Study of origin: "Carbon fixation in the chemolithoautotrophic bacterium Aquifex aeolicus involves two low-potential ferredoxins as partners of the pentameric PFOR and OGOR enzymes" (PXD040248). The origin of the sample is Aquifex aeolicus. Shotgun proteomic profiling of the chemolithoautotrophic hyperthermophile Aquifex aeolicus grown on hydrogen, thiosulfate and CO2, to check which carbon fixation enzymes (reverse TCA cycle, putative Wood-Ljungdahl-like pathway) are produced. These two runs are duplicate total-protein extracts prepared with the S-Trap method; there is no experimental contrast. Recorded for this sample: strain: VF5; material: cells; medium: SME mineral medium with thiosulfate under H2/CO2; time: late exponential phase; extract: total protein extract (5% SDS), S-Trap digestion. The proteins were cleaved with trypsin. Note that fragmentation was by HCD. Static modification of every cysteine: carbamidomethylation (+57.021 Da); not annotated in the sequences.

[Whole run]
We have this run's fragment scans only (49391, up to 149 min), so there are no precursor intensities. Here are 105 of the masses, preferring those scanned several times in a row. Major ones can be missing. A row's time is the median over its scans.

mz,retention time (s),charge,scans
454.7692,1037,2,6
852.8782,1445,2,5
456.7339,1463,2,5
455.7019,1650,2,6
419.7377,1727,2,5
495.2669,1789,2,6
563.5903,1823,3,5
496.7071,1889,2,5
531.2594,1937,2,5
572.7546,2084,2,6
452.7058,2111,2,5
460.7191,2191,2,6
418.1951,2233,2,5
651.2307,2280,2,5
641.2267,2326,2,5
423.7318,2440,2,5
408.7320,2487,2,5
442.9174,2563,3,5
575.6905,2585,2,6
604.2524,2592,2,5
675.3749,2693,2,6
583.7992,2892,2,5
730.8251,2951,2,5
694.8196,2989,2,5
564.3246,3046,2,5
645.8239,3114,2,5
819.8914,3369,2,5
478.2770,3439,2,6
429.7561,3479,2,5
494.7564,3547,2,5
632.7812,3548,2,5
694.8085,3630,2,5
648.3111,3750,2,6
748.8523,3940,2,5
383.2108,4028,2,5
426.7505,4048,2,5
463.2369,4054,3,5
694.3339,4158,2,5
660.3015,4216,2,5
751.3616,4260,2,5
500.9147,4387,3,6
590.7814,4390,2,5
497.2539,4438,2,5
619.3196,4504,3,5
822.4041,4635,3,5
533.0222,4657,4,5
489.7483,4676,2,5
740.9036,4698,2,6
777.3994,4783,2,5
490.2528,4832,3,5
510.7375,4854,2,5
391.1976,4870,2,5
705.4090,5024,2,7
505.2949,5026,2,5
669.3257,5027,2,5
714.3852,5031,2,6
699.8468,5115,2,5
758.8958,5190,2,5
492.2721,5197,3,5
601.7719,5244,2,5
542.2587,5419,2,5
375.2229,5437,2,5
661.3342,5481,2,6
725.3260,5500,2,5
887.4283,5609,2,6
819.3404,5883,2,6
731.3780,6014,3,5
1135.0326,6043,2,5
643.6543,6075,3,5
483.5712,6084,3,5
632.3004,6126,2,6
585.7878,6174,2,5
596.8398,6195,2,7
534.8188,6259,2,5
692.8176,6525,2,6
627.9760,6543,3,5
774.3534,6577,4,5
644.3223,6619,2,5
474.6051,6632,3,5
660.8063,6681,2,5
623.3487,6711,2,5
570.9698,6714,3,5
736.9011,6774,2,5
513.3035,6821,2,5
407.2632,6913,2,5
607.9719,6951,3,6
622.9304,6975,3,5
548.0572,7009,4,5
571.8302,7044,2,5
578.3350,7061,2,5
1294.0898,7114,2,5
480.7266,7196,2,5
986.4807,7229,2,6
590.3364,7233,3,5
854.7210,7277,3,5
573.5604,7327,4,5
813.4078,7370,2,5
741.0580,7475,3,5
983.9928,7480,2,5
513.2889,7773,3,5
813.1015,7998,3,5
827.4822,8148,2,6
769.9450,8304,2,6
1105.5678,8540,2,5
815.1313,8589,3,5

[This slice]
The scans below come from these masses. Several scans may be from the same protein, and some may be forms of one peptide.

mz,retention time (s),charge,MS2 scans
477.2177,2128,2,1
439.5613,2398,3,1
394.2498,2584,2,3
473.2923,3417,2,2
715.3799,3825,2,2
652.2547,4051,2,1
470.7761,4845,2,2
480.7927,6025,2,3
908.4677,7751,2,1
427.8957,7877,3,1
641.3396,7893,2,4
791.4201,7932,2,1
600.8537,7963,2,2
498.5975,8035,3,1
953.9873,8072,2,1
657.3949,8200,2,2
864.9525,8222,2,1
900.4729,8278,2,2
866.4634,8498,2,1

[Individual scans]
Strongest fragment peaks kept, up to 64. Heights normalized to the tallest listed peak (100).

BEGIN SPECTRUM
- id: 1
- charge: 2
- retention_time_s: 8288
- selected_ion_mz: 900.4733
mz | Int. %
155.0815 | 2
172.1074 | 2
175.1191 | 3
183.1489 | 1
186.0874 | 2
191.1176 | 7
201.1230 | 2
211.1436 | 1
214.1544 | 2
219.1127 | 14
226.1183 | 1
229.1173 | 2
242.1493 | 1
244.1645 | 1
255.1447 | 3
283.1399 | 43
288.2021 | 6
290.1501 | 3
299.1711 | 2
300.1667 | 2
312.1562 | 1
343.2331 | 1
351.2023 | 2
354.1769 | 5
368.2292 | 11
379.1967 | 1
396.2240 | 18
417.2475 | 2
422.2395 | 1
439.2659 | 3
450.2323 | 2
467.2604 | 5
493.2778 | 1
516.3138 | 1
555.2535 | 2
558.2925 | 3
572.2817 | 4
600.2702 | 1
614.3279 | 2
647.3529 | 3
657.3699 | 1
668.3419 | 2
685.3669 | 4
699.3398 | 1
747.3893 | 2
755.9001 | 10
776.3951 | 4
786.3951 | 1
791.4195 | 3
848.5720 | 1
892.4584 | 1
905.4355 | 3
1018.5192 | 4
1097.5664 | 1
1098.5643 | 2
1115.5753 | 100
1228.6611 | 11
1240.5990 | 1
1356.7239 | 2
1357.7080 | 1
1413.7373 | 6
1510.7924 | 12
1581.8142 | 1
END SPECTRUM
Putative peptide: AFAPGQIPLEEMVELR
Assignment confidence: confident
Peak identities: 1115.5753 (y9), 283.1399 (PGQ internal), 396.2240 (PGQI internal), 219.1127 (b2), 1510.7924 (y13), 1228.6611 (y10), 755.9001 (y13(2+)), 191.1176 (a2), 1413.7373 (y12), 288.2021 (y2), 354.1769 (APGQ internal), 776.3951 (y6), 685.3669 (b7), 1018.5192 (y8), 572.2817 (b6), 558.2925 (y9(2+)), 905.4355 (y7), 175.1191 (y1), 290.1501 (b3), 791.4195 (y14(2+)), 647.3529 (y5), 747.3893 (y13-NH3(2+)), 299.1711 (GQI internal), 1356.7239 (y11), 186.0874 (GQ internal), 155.0815 (PG internal), 417.2475 (y3), 229.1173 (VE internal), 201.1230 (VE-CO internal), 668.3419 (b7-NH3), 555.2535 (b6-NH3), 214.1544 (QI-CO internal), 211.1436 (IP internal), 657.3699 (a7), 242.1493 (QI internal), 699.3398 (PLEEMV internal), 183.1489 (IP-CO internal), 1097.5664 (y9-H2O), 493.2778 (PGQIP internal), 516.3138 (y4), 226.1183 (APG internal), 600.2702 (PLEEM internal)

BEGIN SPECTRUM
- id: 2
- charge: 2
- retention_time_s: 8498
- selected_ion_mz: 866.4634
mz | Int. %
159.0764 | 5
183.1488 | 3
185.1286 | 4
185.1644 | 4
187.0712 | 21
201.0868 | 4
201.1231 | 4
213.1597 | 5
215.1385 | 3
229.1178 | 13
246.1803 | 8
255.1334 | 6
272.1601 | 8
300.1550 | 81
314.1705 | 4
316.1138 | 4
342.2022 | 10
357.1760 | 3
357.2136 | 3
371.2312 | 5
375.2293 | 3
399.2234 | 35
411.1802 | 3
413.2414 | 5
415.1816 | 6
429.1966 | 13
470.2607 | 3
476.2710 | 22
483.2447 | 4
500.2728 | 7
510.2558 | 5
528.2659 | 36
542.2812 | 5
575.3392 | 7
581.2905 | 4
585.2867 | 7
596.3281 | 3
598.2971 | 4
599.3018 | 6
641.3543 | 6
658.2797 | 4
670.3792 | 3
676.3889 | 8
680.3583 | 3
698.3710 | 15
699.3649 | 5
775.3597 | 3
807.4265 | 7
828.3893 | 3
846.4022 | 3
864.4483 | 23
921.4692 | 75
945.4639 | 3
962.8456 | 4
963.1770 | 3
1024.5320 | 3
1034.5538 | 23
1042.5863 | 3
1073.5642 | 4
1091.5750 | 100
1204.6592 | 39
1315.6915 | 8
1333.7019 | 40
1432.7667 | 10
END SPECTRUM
Putative peptide: DALVEIGIGGMTVTEVK
Assignment confidence: confident
Peak identities: 1091.5750 (y11), 300.1550 (b3), 921.4692 (y9), 1333.7019 (y13), 1204.6592 (y12), 528.2659 (b5), 399.2234 (b4), 864.4483 (y8), 1034.5538 (y10), 476.2710 (y4), 187.0712 (b2), 698.3710 (b7), 229.1178 (VE internal), 342.2022 (LVE internal), 1432.7667 (y14), 246.1803 (y2), 676.3889 (y6), 272.1601 (a3), 1315.6915 (y13-H2O), 500.2728 (a5), 807.4265 (y7), 575.3392 (y5), 641.3543 (b6), 159.0764 (a2), 413.2414 (ALVE internal), 510.2558 (b5-H2O), 371.2312 (a4), 213.1597 (LV internal), 201.1231 (TV internal), 1073.5642 (y11-H2O), 185.1286 (AL internal), 185.1644 (LV-CO internal), 357.2136 (y3-H2O), 670.3792 (a7), 680.3583 (b7-H2O)

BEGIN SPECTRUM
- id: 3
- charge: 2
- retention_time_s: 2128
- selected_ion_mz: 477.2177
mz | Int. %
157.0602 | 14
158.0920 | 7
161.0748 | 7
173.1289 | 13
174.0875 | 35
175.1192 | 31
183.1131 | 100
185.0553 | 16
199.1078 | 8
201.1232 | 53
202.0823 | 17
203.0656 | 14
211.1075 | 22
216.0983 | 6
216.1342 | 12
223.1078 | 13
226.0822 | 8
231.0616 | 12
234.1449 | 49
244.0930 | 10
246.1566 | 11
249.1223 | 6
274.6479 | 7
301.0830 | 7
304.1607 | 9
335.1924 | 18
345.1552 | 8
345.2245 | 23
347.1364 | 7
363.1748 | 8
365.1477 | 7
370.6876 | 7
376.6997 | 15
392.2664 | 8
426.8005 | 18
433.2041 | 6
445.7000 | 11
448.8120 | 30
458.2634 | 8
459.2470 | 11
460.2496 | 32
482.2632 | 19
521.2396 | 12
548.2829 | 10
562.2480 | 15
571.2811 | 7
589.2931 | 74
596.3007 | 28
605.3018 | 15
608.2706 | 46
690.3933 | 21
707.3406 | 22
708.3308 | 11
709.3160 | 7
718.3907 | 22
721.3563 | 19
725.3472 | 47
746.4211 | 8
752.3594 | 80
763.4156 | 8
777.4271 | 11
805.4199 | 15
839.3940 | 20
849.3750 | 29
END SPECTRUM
Putative peptide: NSYEDVAR
Assignment confidence: confident
Peak identities: 752.3594 (y6), 589.2931 (y5), 174.0875 (a2), 460.2496 (y4), 175.1192 (y1), 345.2245 (y3), 839.3940 (y7), 202.0823 (b2), 185.0553 (b2-NH3), 246.1566 (y2), 365.1477 (b3), 347.1364 (b3-H2O), 571.2811 (y5-H2O), 158.0920 (y1-NH3)

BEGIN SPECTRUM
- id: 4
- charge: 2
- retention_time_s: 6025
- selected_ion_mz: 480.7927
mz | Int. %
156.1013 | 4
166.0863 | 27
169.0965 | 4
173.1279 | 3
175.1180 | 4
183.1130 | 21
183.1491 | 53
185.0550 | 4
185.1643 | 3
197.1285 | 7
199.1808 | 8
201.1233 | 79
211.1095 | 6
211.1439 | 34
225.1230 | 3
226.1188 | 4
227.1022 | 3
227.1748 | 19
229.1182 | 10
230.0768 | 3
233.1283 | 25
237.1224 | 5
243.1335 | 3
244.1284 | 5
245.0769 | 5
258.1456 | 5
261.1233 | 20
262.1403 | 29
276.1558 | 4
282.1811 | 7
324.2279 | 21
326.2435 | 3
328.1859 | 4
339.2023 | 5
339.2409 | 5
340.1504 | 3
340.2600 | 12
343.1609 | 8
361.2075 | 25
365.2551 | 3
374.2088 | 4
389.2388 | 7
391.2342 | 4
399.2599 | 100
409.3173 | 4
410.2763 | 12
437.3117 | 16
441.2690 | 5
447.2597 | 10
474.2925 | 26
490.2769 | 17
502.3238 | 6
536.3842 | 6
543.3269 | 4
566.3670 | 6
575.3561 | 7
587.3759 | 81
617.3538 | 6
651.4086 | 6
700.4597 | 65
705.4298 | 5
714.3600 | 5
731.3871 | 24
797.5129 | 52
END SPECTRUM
Putative peptide: YPILLVDK
Assignment confidence: confident
Peak identities: 399.2599 (y7(2+)), 587.3759 (y5), 700.4597 (y6), 183.1491 (PI-CO internal), 797.5129 (y7), 211.1439 (PI internal), 262.1403 (y2), 474.2925 (y4), 361.2075 (y3), 233.1283 (a2), 324.2279 (PIL internal), 261.1233 (b2), 227.1748 (IL internal), 437.3117 (PILL internal), 340.2600 (ILL internal), 199.1808 (IL-CO internal), 651.4086 (PILLVD internal), 536.3842 (PILLV internal), 441.2690 (LLVD internal), 244.1284 (y2-H2O), 374.2088 (b3), 328.1859 (LVD internal), 326.2435 (LLV internal)

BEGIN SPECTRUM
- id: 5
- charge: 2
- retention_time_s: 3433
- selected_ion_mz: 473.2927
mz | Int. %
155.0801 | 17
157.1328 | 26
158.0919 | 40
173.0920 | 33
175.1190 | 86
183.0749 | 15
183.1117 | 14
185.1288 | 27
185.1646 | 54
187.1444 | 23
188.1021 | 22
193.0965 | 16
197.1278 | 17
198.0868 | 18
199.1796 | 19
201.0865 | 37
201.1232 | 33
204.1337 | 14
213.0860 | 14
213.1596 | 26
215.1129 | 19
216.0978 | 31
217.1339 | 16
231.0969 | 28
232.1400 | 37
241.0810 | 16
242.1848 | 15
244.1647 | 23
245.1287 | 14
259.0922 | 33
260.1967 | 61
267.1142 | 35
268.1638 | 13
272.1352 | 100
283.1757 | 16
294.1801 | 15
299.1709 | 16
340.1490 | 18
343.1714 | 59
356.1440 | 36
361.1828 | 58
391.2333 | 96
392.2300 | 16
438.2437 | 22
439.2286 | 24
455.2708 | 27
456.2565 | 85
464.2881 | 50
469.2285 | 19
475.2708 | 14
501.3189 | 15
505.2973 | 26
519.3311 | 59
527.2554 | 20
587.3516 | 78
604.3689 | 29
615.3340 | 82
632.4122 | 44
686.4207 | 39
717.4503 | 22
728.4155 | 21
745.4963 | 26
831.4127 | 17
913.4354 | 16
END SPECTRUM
Putative peptide: EAIIKPFK
Assignment confidence: confident
Peak identities: 391.2333 (y3), 519.3311 (y4), 464.2881 (precursor-H2O(2+)), 632.4122 (y5), 201.0865 (b2), 173.0920 (a2), 745.4963 (y6), 183.0749 (b2-H2O), 501.3189 (y4-H2O), 294.1801 (y2)

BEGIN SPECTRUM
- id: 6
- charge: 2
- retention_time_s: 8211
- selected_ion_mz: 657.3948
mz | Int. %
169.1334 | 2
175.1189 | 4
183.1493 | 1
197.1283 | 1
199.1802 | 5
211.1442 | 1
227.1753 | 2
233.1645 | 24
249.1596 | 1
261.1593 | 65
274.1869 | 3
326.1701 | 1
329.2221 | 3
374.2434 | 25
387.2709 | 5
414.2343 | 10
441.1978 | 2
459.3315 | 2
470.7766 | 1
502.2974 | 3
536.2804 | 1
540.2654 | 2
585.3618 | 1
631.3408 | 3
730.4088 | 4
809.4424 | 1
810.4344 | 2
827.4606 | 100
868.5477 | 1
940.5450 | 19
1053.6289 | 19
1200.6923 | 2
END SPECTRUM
Putative peptide: IFIIPVEDVIR
Assignment confidence: confident
Peak identities: 827.4606 (y7), 261.1593 (b2), 374.2434 (b3), 233.1645 (a2), 940.5450 (y8), 1053.6289 (y9), 414.2343 (y7(2+)), 387.2709 (y3), 199.1802 (II-CO internal), 175.1189 (y1), 730.4088 (y6), 631.3408 (y5), 502.2974 (y4), 1200.6923 (y10), 540.2654 (PVEDV internal), 810.4344 (y7-NH3), 441.1978 (PVED internal), 227.1753 (II internal), 169.1334 (PV-CO internal), 197.1283 (PV internal), 470.7766 (y8(2+)), 183.1493 (IP-CO internal), 326.1701 (PVE internal), 211.1442 (IP internal)

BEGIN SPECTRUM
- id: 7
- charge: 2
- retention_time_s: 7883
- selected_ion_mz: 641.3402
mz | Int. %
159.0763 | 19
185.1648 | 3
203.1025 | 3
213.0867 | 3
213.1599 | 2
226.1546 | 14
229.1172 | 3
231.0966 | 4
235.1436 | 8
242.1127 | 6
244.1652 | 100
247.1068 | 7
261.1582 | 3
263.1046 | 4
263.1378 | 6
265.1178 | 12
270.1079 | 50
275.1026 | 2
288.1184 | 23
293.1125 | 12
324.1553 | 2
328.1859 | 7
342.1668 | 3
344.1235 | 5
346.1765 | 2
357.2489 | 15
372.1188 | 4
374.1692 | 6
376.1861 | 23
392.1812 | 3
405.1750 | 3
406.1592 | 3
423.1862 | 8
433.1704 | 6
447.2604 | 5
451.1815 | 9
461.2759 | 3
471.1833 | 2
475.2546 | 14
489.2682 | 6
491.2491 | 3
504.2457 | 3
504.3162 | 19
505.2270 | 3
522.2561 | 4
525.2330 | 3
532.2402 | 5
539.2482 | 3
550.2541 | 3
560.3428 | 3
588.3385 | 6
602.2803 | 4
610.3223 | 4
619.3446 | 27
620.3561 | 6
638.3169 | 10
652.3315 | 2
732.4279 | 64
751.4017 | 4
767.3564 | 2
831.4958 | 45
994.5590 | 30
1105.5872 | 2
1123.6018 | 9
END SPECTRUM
Putative peptide: GTEYVIDFLPK
Assignment confidence: confident
Peak identities: 244.1652 (y2), 732.4279 (y6), 270.1079 (b3-H2O), 831.4958 (y7), 994.5590 (y8), 619.3446 (y5), 376.1861 (IDF internal), 288.1184 (b3), 504.3162 (y4), 159.0763 (b2), 357.2489 (y3), 475.2546 (VIDF internal), 226.1546 (y2-H2O), 265.1178 (EY-CO internal), 293.1125 (EY internal), 1123.6018 (y9), 451.1815 (b4), 423.1862 (a4), 235.1436 (YV-CO internal), 328.1859 (VID internal), 374.1692 (EYV-H2O internal), 489.2682 (y8-NH3(2+)), 433.1704 (b4-H2O), 263.1378 (YV internal), 532.2402 (b5-H2O), 522.2561 (a5), 231.0966 (TE internal), 263.1046 (DF internal), 491.2491 (YVID internal), 550.2541 (b5), 213.0867 (TE-H2O internal), 392.1812 (EYV internal), 185.1648 (VI-CO internal), 229.1172 (ID internal), 203.1025 (TE-CO internal), 261.1582 (FL internal), 213.1599 (VI internal), 275.1026 (EY-H2O internal), 1105.5872 (y9-H2O)

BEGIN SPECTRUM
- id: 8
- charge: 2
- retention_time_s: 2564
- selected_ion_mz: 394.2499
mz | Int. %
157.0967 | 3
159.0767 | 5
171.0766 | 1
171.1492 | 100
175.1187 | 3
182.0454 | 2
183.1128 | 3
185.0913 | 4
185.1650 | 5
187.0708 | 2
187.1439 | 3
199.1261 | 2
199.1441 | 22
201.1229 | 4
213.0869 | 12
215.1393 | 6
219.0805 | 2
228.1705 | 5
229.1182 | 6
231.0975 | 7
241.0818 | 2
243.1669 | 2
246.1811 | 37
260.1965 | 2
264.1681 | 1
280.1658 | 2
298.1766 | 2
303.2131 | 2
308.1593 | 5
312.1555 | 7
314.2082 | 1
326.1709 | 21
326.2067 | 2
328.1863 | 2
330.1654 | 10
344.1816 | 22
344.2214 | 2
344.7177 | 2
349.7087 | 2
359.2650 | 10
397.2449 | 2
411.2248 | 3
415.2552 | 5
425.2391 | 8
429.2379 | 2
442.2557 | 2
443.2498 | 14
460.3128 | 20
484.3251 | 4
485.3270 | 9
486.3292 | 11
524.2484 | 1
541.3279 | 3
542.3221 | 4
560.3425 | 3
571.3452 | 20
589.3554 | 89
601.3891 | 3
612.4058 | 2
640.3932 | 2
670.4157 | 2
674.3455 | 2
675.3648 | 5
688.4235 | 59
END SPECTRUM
Putative peptide: VVETIVK
Assignment confidence: confident
Peak identities: 171.1492 (a2), 589.3554 (y5), 688.4235 (y6), 246.1811 (y2), 199.1441 (b2), 344.1816 (ETI internal), 326.1709 (ETI-H2O internal), 571.3452 (y5-H2O), 460.3128 (y4), 443.2498 (VETI internal), 213.0869 (ET-H2O internal), 330.1654 (VET internal), 359.2650 (y3), 231.0975 (ET internal), 312.1555 (VET-H2O internal), 215.1393 (TI internal), 229.1182 (VE internal), 228.1705 (y2-H2O), 201.1229 (VE-CO internal), 542.3221 (b5), 187.1439 (TI-CO internal), 411.2248 (b4-H2O), 670.4157 (y6-H2O), 429.2379 (b4), 328.1863 (b3), 344.7177 (y6(2+)), 314.2082 (TIV internal)

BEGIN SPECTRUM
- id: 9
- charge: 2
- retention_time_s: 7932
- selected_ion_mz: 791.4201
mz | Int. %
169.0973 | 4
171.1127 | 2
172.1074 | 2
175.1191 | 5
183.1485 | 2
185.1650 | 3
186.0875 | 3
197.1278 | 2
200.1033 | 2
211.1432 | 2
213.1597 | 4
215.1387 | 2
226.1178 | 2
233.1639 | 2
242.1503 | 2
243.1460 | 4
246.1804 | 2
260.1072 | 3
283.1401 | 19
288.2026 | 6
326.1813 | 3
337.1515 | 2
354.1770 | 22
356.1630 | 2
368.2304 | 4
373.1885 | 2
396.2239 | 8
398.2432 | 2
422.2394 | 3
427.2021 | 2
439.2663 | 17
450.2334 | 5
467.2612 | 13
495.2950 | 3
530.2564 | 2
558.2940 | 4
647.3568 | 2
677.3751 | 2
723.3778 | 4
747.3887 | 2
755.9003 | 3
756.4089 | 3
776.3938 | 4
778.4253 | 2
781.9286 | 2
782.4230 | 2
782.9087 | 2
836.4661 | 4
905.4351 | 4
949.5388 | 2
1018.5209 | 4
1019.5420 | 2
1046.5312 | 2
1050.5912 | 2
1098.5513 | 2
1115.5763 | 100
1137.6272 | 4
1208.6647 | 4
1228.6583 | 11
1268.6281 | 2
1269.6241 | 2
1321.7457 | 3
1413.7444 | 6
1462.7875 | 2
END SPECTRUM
Compared with scan 1, the neutral mass is about 218.11 Da lighter. The peaks in common include scan 1's y6, y7, y8, y9, y9(2+), y10, y12 and y13(2+). Moved by the same mass: that scan's b6 to 354.1770 (b4 here), b7 to 467.2612 (b5 here).
Putative peptide: APGQIPLEEMVELR
Assignment confidence: confident
Peak identities: 1115.5763 (y9), 354.1770 (b4), 283.1401 (PGQ internal), 439.2663 (a5), 467.2612 (b5), 1228.6583 (y10), 396.2239 (PGQI internal), 1413.7444 (y12), 288.2026 (y2), 175.1191 (y1), 450.2334 (b5-NH3), 169.0973 (b2), 558.2940 (y9(2+)), 776.3938 (y6), 905.4351 (y7), 1018.5209 (y8), 186.0875 (GQ internal), 756.4089 (y13(2+)+i), 326.1813 (a4), 755.9003 (y13(2+)), 647.3568 (y5), 242.1503 (QI internal), 337.1515 (b4-NH3), 782.9087 (precursor-NH3(2+)), 747.3887 (y13-NH3(2+)), 1098.5513 (y9-NH3), 183.1485 (IP-CO internal), 226.1178 (b3), 211.1432 (IP internal)

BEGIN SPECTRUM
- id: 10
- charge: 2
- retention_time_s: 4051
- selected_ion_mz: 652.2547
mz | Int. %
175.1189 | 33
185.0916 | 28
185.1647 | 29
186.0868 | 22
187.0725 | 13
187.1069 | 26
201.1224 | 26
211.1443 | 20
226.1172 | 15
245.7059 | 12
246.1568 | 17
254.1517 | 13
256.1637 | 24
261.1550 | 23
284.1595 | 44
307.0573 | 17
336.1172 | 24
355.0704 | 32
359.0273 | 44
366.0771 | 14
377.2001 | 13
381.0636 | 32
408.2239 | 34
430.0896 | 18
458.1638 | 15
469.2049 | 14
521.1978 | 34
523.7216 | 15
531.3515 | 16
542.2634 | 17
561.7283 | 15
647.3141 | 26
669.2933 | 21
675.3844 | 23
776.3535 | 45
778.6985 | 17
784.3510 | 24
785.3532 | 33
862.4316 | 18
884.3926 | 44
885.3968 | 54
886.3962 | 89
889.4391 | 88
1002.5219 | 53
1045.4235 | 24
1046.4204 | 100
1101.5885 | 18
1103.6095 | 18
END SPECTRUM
Putative peptide: unassigned

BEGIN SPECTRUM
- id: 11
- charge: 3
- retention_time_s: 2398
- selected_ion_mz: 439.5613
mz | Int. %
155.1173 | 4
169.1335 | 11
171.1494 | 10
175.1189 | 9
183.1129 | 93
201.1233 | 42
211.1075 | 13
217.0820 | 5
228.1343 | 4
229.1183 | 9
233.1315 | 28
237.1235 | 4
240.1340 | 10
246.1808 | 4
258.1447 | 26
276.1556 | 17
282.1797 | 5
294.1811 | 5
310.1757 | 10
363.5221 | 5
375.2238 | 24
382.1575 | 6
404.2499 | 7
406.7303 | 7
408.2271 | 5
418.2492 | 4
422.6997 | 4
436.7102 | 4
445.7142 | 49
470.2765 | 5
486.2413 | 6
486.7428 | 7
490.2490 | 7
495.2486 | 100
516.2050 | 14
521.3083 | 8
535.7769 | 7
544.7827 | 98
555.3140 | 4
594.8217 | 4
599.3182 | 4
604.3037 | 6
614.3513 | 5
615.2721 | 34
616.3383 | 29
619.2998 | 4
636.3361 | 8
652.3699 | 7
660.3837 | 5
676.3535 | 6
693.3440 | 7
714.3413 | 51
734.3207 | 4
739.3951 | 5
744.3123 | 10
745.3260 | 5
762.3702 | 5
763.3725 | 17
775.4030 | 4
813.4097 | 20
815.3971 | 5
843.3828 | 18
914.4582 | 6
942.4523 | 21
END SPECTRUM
Putative peptide: EVVVRDEDVEK
Assignment confidence: confident
Peak identities: 495.2486 (y8(2+)), 544.7827 (y9(2+)), 445.7142 (y7(2+)), 201.1233 (a2), 258.1447 (y2-H2O), 375.2238 (y3), 942.4523 (b8), 276.1556 (y2), 516.2050 (RDED internal), 211.1075 (b2-H2O), 310.1757 (b3-H2O), 229.1183 (b2), 490.2490 (y4), 535.7769 (y9-H2O(2+)), 486.7428 (y8-H2O(2+)+i), 914.4582 (a8), 486.2413 (y8-H2O(2+)), 363.5221 (y9(3+)), 734.3207 (y6), 436.7102 (y7-H2O(2+))

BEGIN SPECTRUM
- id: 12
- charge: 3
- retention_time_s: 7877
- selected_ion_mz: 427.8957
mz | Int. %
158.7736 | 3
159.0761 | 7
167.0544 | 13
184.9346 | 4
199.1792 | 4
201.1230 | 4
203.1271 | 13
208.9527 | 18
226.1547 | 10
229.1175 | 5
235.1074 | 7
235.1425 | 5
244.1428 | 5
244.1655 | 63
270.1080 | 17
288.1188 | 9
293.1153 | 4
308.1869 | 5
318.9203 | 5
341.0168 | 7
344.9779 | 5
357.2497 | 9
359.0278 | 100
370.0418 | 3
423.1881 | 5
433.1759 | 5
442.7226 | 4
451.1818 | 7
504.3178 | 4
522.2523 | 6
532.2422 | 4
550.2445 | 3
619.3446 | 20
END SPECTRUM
Same neutral mass as scan 7, at another charge and at about the same time. Shared peaks include scan 7's b2, b3, b4, b5, y2, y3, y4 and y5.
Putative peptide: GTEYVIDFLPK
Assignment confidence: confident
Peak identities: 244.1655 (y2), 619.3446 (y5), 270.1080 (b3-H2O), 226.1547 (y2-H2O), 288.1188 (b3), 357.2497 (y3), 451.1818 (b4), 159.0761 (b2), 522.2523 (a5), 423.1881 (a4), 433.1759 (b4-H2O), 532.2422 (b5-H2O), 504.3178 (y4), 550.2445 (b5)

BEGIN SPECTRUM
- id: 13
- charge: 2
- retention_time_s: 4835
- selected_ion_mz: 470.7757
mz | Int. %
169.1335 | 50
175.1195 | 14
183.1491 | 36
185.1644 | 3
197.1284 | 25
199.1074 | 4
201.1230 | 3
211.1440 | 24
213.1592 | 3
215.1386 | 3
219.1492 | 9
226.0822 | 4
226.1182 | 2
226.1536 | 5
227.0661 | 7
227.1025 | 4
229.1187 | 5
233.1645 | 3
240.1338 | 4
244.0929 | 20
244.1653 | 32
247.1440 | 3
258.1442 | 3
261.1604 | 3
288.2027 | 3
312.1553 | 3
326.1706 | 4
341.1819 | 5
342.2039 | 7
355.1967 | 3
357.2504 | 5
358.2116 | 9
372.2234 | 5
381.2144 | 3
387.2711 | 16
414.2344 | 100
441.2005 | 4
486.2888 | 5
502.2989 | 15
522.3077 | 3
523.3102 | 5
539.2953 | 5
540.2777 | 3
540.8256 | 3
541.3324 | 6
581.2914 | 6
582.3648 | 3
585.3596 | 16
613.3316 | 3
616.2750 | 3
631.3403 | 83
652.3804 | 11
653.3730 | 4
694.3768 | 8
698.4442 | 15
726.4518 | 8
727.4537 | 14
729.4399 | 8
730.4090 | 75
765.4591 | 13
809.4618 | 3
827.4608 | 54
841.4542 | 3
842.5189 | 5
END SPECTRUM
Relative to scan 6, this peptide measures about 373.24 Da lighter. Recurring here: that scan's y1, y3, y4, y5, y6, y7 and y7(2+).
Putative peptide: IPVEDVIR
Assignment confidence: confident
Peak identities: 414.2344 (y7(2+)), 631.3403 (y5), 730.4090 (y6), 827.4608 (y7), 169.1335 (PV-CO internal), 183.1491 (a2), 197.1284 (PV internal), 211.1440 (b2), 387.2711 (y3), 502.2989 (y4), 175.1195 (y1), 229.1187 (VE internal), 441.2005 (PVED internal), 326.1706 (PVE internal), 213.1592 (VI internal), 288.2027 (y2), 201.1230 (VE-CO internal), 185.1644 (VI-CO internal), 613.3316 (y5-H2O)

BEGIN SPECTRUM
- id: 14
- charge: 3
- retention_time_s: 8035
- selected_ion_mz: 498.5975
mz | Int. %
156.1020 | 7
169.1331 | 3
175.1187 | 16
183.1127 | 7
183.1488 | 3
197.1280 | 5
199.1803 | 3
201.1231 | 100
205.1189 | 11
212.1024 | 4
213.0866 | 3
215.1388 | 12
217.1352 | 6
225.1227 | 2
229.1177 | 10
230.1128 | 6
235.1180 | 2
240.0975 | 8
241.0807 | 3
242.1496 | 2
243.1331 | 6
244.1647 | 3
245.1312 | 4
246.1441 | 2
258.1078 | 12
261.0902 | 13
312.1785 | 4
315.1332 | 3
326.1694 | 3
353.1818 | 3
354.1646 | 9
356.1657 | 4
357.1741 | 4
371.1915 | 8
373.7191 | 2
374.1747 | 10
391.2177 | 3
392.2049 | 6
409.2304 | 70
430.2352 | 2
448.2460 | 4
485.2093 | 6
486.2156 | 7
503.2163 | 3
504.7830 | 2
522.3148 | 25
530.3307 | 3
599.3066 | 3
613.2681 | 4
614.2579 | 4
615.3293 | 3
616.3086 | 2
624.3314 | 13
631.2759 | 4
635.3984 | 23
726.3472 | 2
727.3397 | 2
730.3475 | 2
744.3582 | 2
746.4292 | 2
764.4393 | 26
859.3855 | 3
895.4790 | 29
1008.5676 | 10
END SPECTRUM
Putative peptide: DIQEIMEILPHR
Assignment confidence: confident
Peak identities: 201.1231 (a2), 409.2304 (y3), 895.4790 (y7), 764.4393 (y6), 522.3148 (y4), 635.3984 (y5), 175.1187 (y1), 261.0902 (ME internal), 624.3314 (y10-H2O(2+)), 215.1388 (EI-CO internal), 258.1078 (QE internal), 205.1189 (y3(2+)), 229.1177 (b2), 374.1747 (EIM internal), 1008.5676 (y8), 371.1915 (IQE internal), 240.0975 (QE-H2O internal), 486.2156 (b4), 230.1128 (QE-CO internal), 217.1352 (IM-CO internal), 392.2049 (y3-NH3), 243.1331 (EI internal), 312.1785 (y2), 245.1312 (IM internal), 357.1741 (b3), 356.1657 (EIM-H2O internal), 448.2460 (y7(2+)), 599.3066 (b5), 503.2163 (EIME internal), 353.1818 (IQE-H2O internal), 859.3855 (b7), 391.2177 (y3-H2O), 373.7191 (y6-H2O(2+)), 225.1227 (EI-H2O internal), 746.4292 (y6-H2O), 242.1496 (IQ internal), 235.1180 (PH internal), 730.3475 (b6), 504.7830 (y8(2+))

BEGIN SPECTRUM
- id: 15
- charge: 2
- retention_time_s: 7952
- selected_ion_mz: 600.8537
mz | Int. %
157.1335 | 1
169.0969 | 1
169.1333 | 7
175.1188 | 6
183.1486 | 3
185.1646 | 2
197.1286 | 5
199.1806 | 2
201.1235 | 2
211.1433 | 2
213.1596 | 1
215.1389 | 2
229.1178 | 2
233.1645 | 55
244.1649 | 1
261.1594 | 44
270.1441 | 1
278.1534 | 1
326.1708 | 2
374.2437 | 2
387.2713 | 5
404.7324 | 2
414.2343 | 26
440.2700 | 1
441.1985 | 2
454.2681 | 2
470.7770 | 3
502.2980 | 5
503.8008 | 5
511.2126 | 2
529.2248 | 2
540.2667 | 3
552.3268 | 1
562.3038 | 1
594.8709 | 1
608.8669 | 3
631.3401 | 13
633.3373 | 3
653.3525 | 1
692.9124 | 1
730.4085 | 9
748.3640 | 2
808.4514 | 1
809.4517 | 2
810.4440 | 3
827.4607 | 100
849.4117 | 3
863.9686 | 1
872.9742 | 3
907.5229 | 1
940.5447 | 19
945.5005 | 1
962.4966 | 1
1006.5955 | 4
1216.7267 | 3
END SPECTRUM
Relative to scan 6, the neutral mass is about 113.08 Da lighter. Shared peaks include that scan's y3, y4, y5, y6, y7, y7(2+), y8 and y8(2+). Moved by the same mass: scan 6's b3 to 261.1594 (b2 here).
Putative peptide: FIIPVEDVIR
Assignment confidence: confident
Peak identities: 827.4607 (y7), 233.1645 (a2), 261.1594 (b2), 414.2343 (y7(2+)), 940.5447 (y8), 631.3401 (y5), 730.4085 (y6), 169.1333 (PV-CO internal), 175.1188 (y1), 387.2713 (y3), 502.2980 (y4), 197.1286 (PV internal), 183.1486 (IP-CO internal), 470.7770 (y8(2+)), 540.2667 (PVEDV internal), 201.1235 (VE-CO internal), 185.1646 (VI-CO internal), 374.2437 (b3), 809.4517 (y7-H2O), 211.1433 (IP internal), 229.1178 (VE internal), 441.1985 (PVED internal), 326.1708 (PVE internal), 653.3525 (PVEDVI internal), 213.1596 (VI internal)

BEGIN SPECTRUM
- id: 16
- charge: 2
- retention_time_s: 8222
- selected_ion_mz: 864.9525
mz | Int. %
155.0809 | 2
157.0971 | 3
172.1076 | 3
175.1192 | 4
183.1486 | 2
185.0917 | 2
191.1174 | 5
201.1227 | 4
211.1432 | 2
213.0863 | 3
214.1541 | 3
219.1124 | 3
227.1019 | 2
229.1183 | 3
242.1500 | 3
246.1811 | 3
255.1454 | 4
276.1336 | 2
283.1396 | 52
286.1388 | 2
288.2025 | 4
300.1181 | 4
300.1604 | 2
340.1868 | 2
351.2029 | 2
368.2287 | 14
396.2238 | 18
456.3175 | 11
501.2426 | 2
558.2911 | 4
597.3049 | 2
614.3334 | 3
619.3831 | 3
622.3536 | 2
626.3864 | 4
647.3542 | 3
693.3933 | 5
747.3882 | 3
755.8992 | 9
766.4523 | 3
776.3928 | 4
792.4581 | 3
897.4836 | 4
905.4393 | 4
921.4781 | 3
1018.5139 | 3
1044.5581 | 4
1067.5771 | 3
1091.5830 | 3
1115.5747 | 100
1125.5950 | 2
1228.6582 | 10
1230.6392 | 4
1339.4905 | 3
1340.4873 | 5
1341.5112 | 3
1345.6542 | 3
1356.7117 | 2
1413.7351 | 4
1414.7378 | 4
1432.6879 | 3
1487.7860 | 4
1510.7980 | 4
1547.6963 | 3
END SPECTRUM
Compared with scan 1, the neutral mass is about 71.04 Da lighter. The peaks in common include that scan's y8, y9, y9(2+), y10, y11, y12, y13 and y13(2+). Shifted by that mass: scan 1's b3 to 219.1124 (b2 here), b6 to 501.2426 (b5 here), b7 to 614.3334 (b6 here).
Putative peptide: FAPGQIPLEEMVELR
Assignment confidence: confident
Peak identities: 1115.5747 (y9), 283.1396 (PGQ internal), 396.2238 (PGQI internal), 1228.6582 (y10), 755.8992 (y13(2+)), 191.1174 (a2), 288.2025 (y2), 1510.7980 (y13), 905.4393 (y7), 201.1227 (VE-CO internal), 558.2911 (y9(2+)), 1414.7378 (y12+i), 776.3928 (y6), 175.1192 (y1), 1413.7351 (y12), 614.3334 (b6), 242.1500 (QI internal), 229.1183 (VE internal), 647.3542 (y5), 747.3882 (y13-NH3(2+)), 219.1124 (b2), 214.1541 (QI-CO internal), 1018.5139 (y8), 211.1432 (IP internal), 501.2426 (b5), 183.1486 (IP-CO internal), 155.0809 (PG internal), 340.1868 (PLE internal), 1356.7117 (y11), 597.3049 (b6-NH3)

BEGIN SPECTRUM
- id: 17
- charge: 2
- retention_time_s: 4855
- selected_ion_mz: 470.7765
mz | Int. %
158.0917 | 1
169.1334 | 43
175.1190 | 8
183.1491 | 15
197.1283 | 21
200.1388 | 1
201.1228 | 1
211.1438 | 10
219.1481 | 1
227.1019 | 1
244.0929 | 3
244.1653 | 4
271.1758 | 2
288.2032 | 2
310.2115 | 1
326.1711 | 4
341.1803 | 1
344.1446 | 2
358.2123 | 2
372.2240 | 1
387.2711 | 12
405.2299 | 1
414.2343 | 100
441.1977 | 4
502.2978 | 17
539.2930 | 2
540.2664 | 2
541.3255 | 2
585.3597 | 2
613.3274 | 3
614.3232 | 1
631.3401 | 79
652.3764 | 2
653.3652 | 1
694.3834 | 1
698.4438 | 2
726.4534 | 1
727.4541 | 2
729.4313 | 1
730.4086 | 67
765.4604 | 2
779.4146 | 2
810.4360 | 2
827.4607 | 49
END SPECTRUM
Same precursor as scan 13 and at about the same time. Shared peaks include scan 13's y1, y2, y3, y4, y5, y6, y7 and y7(2+).
Putative peptide: IPVEDVIR
Assignment confidence: confident
Peak identities: 414.2343 (y7(2+)), 631.3401 (y5), 730.4086 (y6), 827.4607 (y7), 169.1334 (PV-CO internal), 197.1283 (PV internal), 502.2978 (y4), 183.1491 (a2), 387.2711 (y3), 211.1438 (b2), 175.1190 (y1), 441.1977 (PVED internal), 326.1711 (PVE internal), 613.3274 (y5-H2O), 288.2032 (y2), 540.2664 (PVEDV internal), 344.1446 (VED internal), 810.4360 (y7-NH3), 271.1758 (y2-NH3), 158.0917 (y1-NH3), 310.2115 (b3), 405.2299 (y7-H2O(2+))

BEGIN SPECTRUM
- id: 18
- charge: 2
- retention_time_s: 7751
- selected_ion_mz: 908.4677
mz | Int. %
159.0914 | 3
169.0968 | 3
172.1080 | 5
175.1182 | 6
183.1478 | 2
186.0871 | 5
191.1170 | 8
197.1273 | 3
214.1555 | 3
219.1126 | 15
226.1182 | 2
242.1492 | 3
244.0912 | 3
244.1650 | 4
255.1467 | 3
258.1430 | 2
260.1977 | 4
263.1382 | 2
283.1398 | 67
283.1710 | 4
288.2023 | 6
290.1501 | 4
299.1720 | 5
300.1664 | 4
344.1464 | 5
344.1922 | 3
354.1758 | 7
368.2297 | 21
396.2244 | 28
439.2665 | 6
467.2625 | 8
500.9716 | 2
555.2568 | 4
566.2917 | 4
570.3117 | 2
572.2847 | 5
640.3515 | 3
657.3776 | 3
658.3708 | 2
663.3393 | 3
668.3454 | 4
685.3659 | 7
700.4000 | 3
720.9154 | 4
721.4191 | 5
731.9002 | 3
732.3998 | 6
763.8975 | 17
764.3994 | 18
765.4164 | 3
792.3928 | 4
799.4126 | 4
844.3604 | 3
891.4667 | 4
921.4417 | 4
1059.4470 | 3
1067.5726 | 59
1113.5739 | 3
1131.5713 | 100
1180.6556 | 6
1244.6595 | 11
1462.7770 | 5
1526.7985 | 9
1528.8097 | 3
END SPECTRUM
Relative to scan 1, the neutral mass is about 15.99 Da heavier. The peaks in common include scan 1's b2, b3, b6, b7, y1 and y2. Moved by the same mass, divided by the ion's charge: scan 1's y5 to 663.3393, y6 to 792.3928, y7 to 921.4417, y9 to 1131.5713, y9(2+) to 566.2917.
Putative peptide: AFAPGQIPLEEM(ox)VELR
Assignment confidence: confident
Peak identities: 1131.5713 (y9), 283.1398 (PGQ internal), 1067.5726 (y9-CH4SO), 396.2244 (PGQI internal), 764.3994 (b8-H2O), 763.8975 (y13(2+)), 219.1126 (b2), 1244.6595 (y10), 1526.7985 (y13), 191.1170 (a2), 354.1758 (APGQ internal), 685.3659 (b7), 175.1182 (y1), 288.2023 (y2), 1180.6556 (y10-CH4SO), 299.1720 (GQI internal), 572.2847 (b6), 186.0871 (GQ internal), 566.2917 (y9(2+)), 668.3454 (b7-NH3), 799.4126 (y14(2+)), 290.1501 (b3), 921.4417 (y7), 792.3928 (y6), 555.2568 (b6-NH3), 242.1492 (QI internal), 1113.5739 (y9-H2O), 731.9002 (y13-CH4SO(2+)), 214.1555 (QI-CO internal), 169.0968 (AP internal), 663.3393 (y5), 226.1182 (APG internal)

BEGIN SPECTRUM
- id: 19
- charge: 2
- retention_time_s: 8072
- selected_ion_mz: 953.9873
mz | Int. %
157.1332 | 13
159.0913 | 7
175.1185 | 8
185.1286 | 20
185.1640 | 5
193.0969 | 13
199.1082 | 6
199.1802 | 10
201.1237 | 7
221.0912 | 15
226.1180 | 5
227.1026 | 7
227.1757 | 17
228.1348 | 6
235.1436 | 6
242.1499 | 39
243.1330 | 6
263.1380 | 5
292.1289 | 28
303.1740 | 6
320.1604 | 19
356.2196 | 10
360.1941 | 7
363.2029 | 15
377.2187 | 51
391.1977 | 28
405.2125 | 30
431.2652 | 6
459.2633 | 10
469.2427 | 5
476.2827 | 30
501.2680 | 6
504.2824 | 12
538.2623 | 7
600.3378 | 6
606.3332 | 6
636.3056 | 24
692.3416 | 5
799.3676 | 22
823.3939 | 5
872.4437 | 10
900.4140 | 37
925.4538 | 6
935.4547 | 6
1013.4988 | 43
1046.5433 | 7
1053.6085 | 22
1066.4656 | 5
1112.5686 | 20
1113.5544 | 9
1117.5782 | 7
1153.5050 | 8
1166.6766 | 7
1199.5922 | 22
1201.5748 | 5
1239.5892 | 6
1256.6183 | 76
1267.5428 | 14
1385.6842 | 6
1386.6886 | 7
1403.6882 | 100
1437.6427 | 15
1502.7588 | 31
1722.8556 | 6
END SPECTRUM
Putative peptide: LAGYVFGSVITYCSLEK
Assignment confidence: confident
Peak identities: 1403.6882 (y12), 1256.6183 (y11), 377.2187 (a4), 1013.4988 (y8), 242.1499 (b3), 900.4140 (y7), 1502.7588 (y13), 405.2125 (b4), 292.1289 (AGY internal), 391.1977 (AGYV internal), 636.3056 (y5), 799.3676 (y6), 1199.5922 (y10), 185.1286 (b2), 1112.5686 (y9), 320.1604 (GYV internal), 221.0912 (GY internal), 193.0969 (GY-CO internal), 157.1332 (a2), 504.2824 (b5), 201.1237 (SL internal), 1386.6886 (y12-H2O+i), 1722.8556 (y15), 1385.6842 (y12-H2O), 243.1330 (LE internal), 235.1436 (YV-CO internal), 1239.5892 (y11-NH3), 263.1380 (YV internal)

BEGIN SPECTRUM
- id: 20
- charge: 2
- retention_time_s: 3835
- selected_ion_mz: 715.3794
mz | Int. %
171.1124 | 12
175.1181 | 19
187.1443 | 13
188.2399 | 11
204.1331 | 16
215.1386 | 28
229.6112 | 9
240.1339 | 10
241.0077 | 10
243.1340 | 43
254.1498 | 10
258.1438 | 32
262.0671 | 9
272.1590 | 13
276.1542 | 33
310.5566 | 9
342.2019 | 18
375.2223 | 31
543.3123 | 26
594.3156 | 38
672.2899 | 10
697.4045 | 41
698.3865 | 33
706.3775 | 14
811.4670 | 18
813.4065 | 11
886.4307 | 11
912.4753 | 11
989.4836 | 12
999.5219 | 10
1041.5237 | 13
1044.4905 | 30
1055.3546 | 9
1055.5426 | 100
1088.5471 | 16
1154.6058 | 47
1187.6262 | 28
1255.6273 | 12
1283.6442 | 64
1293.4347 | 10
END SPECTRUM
Relative to scan 11, this peptide measures about 113.08 Da heavier. Shared peaks include scan 11's y2 and y3. Moved by the same mass: that scan's b2 to 342.2019 (b3 here), b8 to 1055.5426 (b9 here).
Putative peptide: IEVVVRDEDVEK
Assignment confidence: confident
Peak identities: 1055.5426 (b9), 1283.6442 (b11), 1154.6058 (b10), 243.1340 (b2), 594.3156 (y10(2+)), 276.1542 (y2), 258.1438 (y2-H2O), 375.2223 (y3), 215.1386 (a2), 1187.6262 (y10), 811.4670 (b7), 342.2019 (b3), 1088.5471 (y9), 706.3775 (precursor-H2O(2+)), 989.4836 (y8)

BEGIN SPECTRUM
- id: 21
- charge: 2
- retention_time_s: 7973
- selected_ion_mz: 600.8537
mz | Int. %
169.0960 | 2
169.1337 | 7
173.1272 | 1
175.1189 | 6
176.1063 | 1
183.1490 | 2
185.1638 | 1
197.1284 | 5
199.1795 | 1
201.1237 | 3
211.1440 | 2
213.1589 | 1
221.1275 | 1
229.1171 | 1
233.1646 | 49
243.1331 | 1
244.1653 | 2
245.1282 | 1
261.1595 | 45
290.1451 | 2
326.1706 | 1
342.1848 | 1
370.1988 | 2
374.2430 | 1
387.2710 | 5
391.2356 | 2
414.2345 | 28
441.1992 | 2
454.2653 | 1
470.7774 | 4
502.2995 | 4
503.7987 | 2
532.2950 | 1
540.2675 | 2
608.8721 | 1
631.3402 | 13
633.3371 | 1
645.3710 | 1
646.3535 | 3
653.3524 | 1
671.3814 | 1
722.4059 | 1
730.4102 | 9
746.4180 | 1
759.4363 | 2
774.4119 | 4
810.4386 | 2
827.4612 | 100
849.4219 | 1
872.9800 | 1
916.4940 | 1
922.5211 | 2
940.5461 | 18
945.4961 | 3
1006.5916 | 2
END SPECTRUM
The same precursor as scan 15 and at about the same time. Recurring here: that scan's y3, y4, y5, y6, y7, y7(2+), y8 and y8(2+).
Putative peptide: FIIPVEDVIR
Assignment confidence: confident
Peak identities: 827.4612 (y7), 233.1646 (a2), 261.1595 (b2), 414.2345 (y7(2+)), 940.5461 (y8), 631.3402 (y5), 730.4102 (y6), 169.1337 (PV-CO internal), 175.1189 (y1), 387.2710 (y3), 197.1284 (PV internal), 470.7774 (y8(2+)), 502.2995 (y4), 201.1237 (VE-CO internal), 540.2675 (PVEDV internal), 211.1440 (IP internal), 810.4386 (y7-NH3), 183.1490 (IP-CO internal), 441.1992 (PVED internal), 185.1638 (VI-CO internal), 229.1171 (VE internal), 653.3524 (PVEDVI internal), 326.1706 (PVE internal), 374.2430 (b3), 213.1589 (VI internal)

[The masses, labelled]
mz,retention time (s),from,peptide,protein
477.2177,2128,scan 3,NSYEDVAR,aroD
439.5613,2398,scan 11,EVVVRDEDVEK,glnB
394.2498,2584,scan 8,VVETIVK,glnB
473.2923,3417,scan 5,EAIIKPFK,glnB
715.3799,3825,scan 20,IEVVVRDEDVEK,glnB
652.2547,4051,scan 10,unlabelled,-
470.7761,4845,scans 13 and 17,IPVEDVIR,glnB
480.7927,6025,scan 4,YPILLVDK,fabZ
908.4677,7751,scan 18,AFAPGQIPLEEM(ox)VELR,aroD
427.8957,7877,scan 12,GTEYVIDFLPK,glnB
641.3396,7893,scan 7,GTEYVIDFLPK,glnB
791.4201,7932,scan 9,APGQIPLEEMVELR,aroD
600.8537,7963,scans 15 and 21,FIIPVEDVIR,glnB
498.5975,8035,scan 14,DIQEIMEILPHR,fabZ
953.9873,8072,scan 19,LAGYVFGSVITYCSLEK,aroD
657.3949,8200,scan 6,IFIIPVEDVIR,glnB
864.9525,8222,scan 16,FAPGQIPLEEMVELR,aroD
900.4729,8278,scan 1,AFAPGQIPLEEMVELR,aroD
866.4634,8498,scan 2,DALVEIGIGGMTVTEVK,glnB

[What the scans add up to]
- Scans 1, 3, 9, 16, 18 and 19: 5 peptides of 3-dehydroquinate dehydratase (aroD, O66440). These scans cover residues 148-155 and 181-213 of its 219 residues.
- Scans 2, 5, 6, 7, 8, 11, 12, 13, 15, 17, 20 and 21: 9 peptides of Nitrogen regulatory protein P-II (glnB, O66513). These scans cover residues 5-12, 18-34, 48-58, 61-79 and 91-101 of its 112 residues.
- Scans 4 and 14: 2 peptides of 3-hydroxyacyl-[acyl-carrier-protein] dehydratase FabZ (fabZ, O66468). These scans cover residues 2-21 of its 150 residues.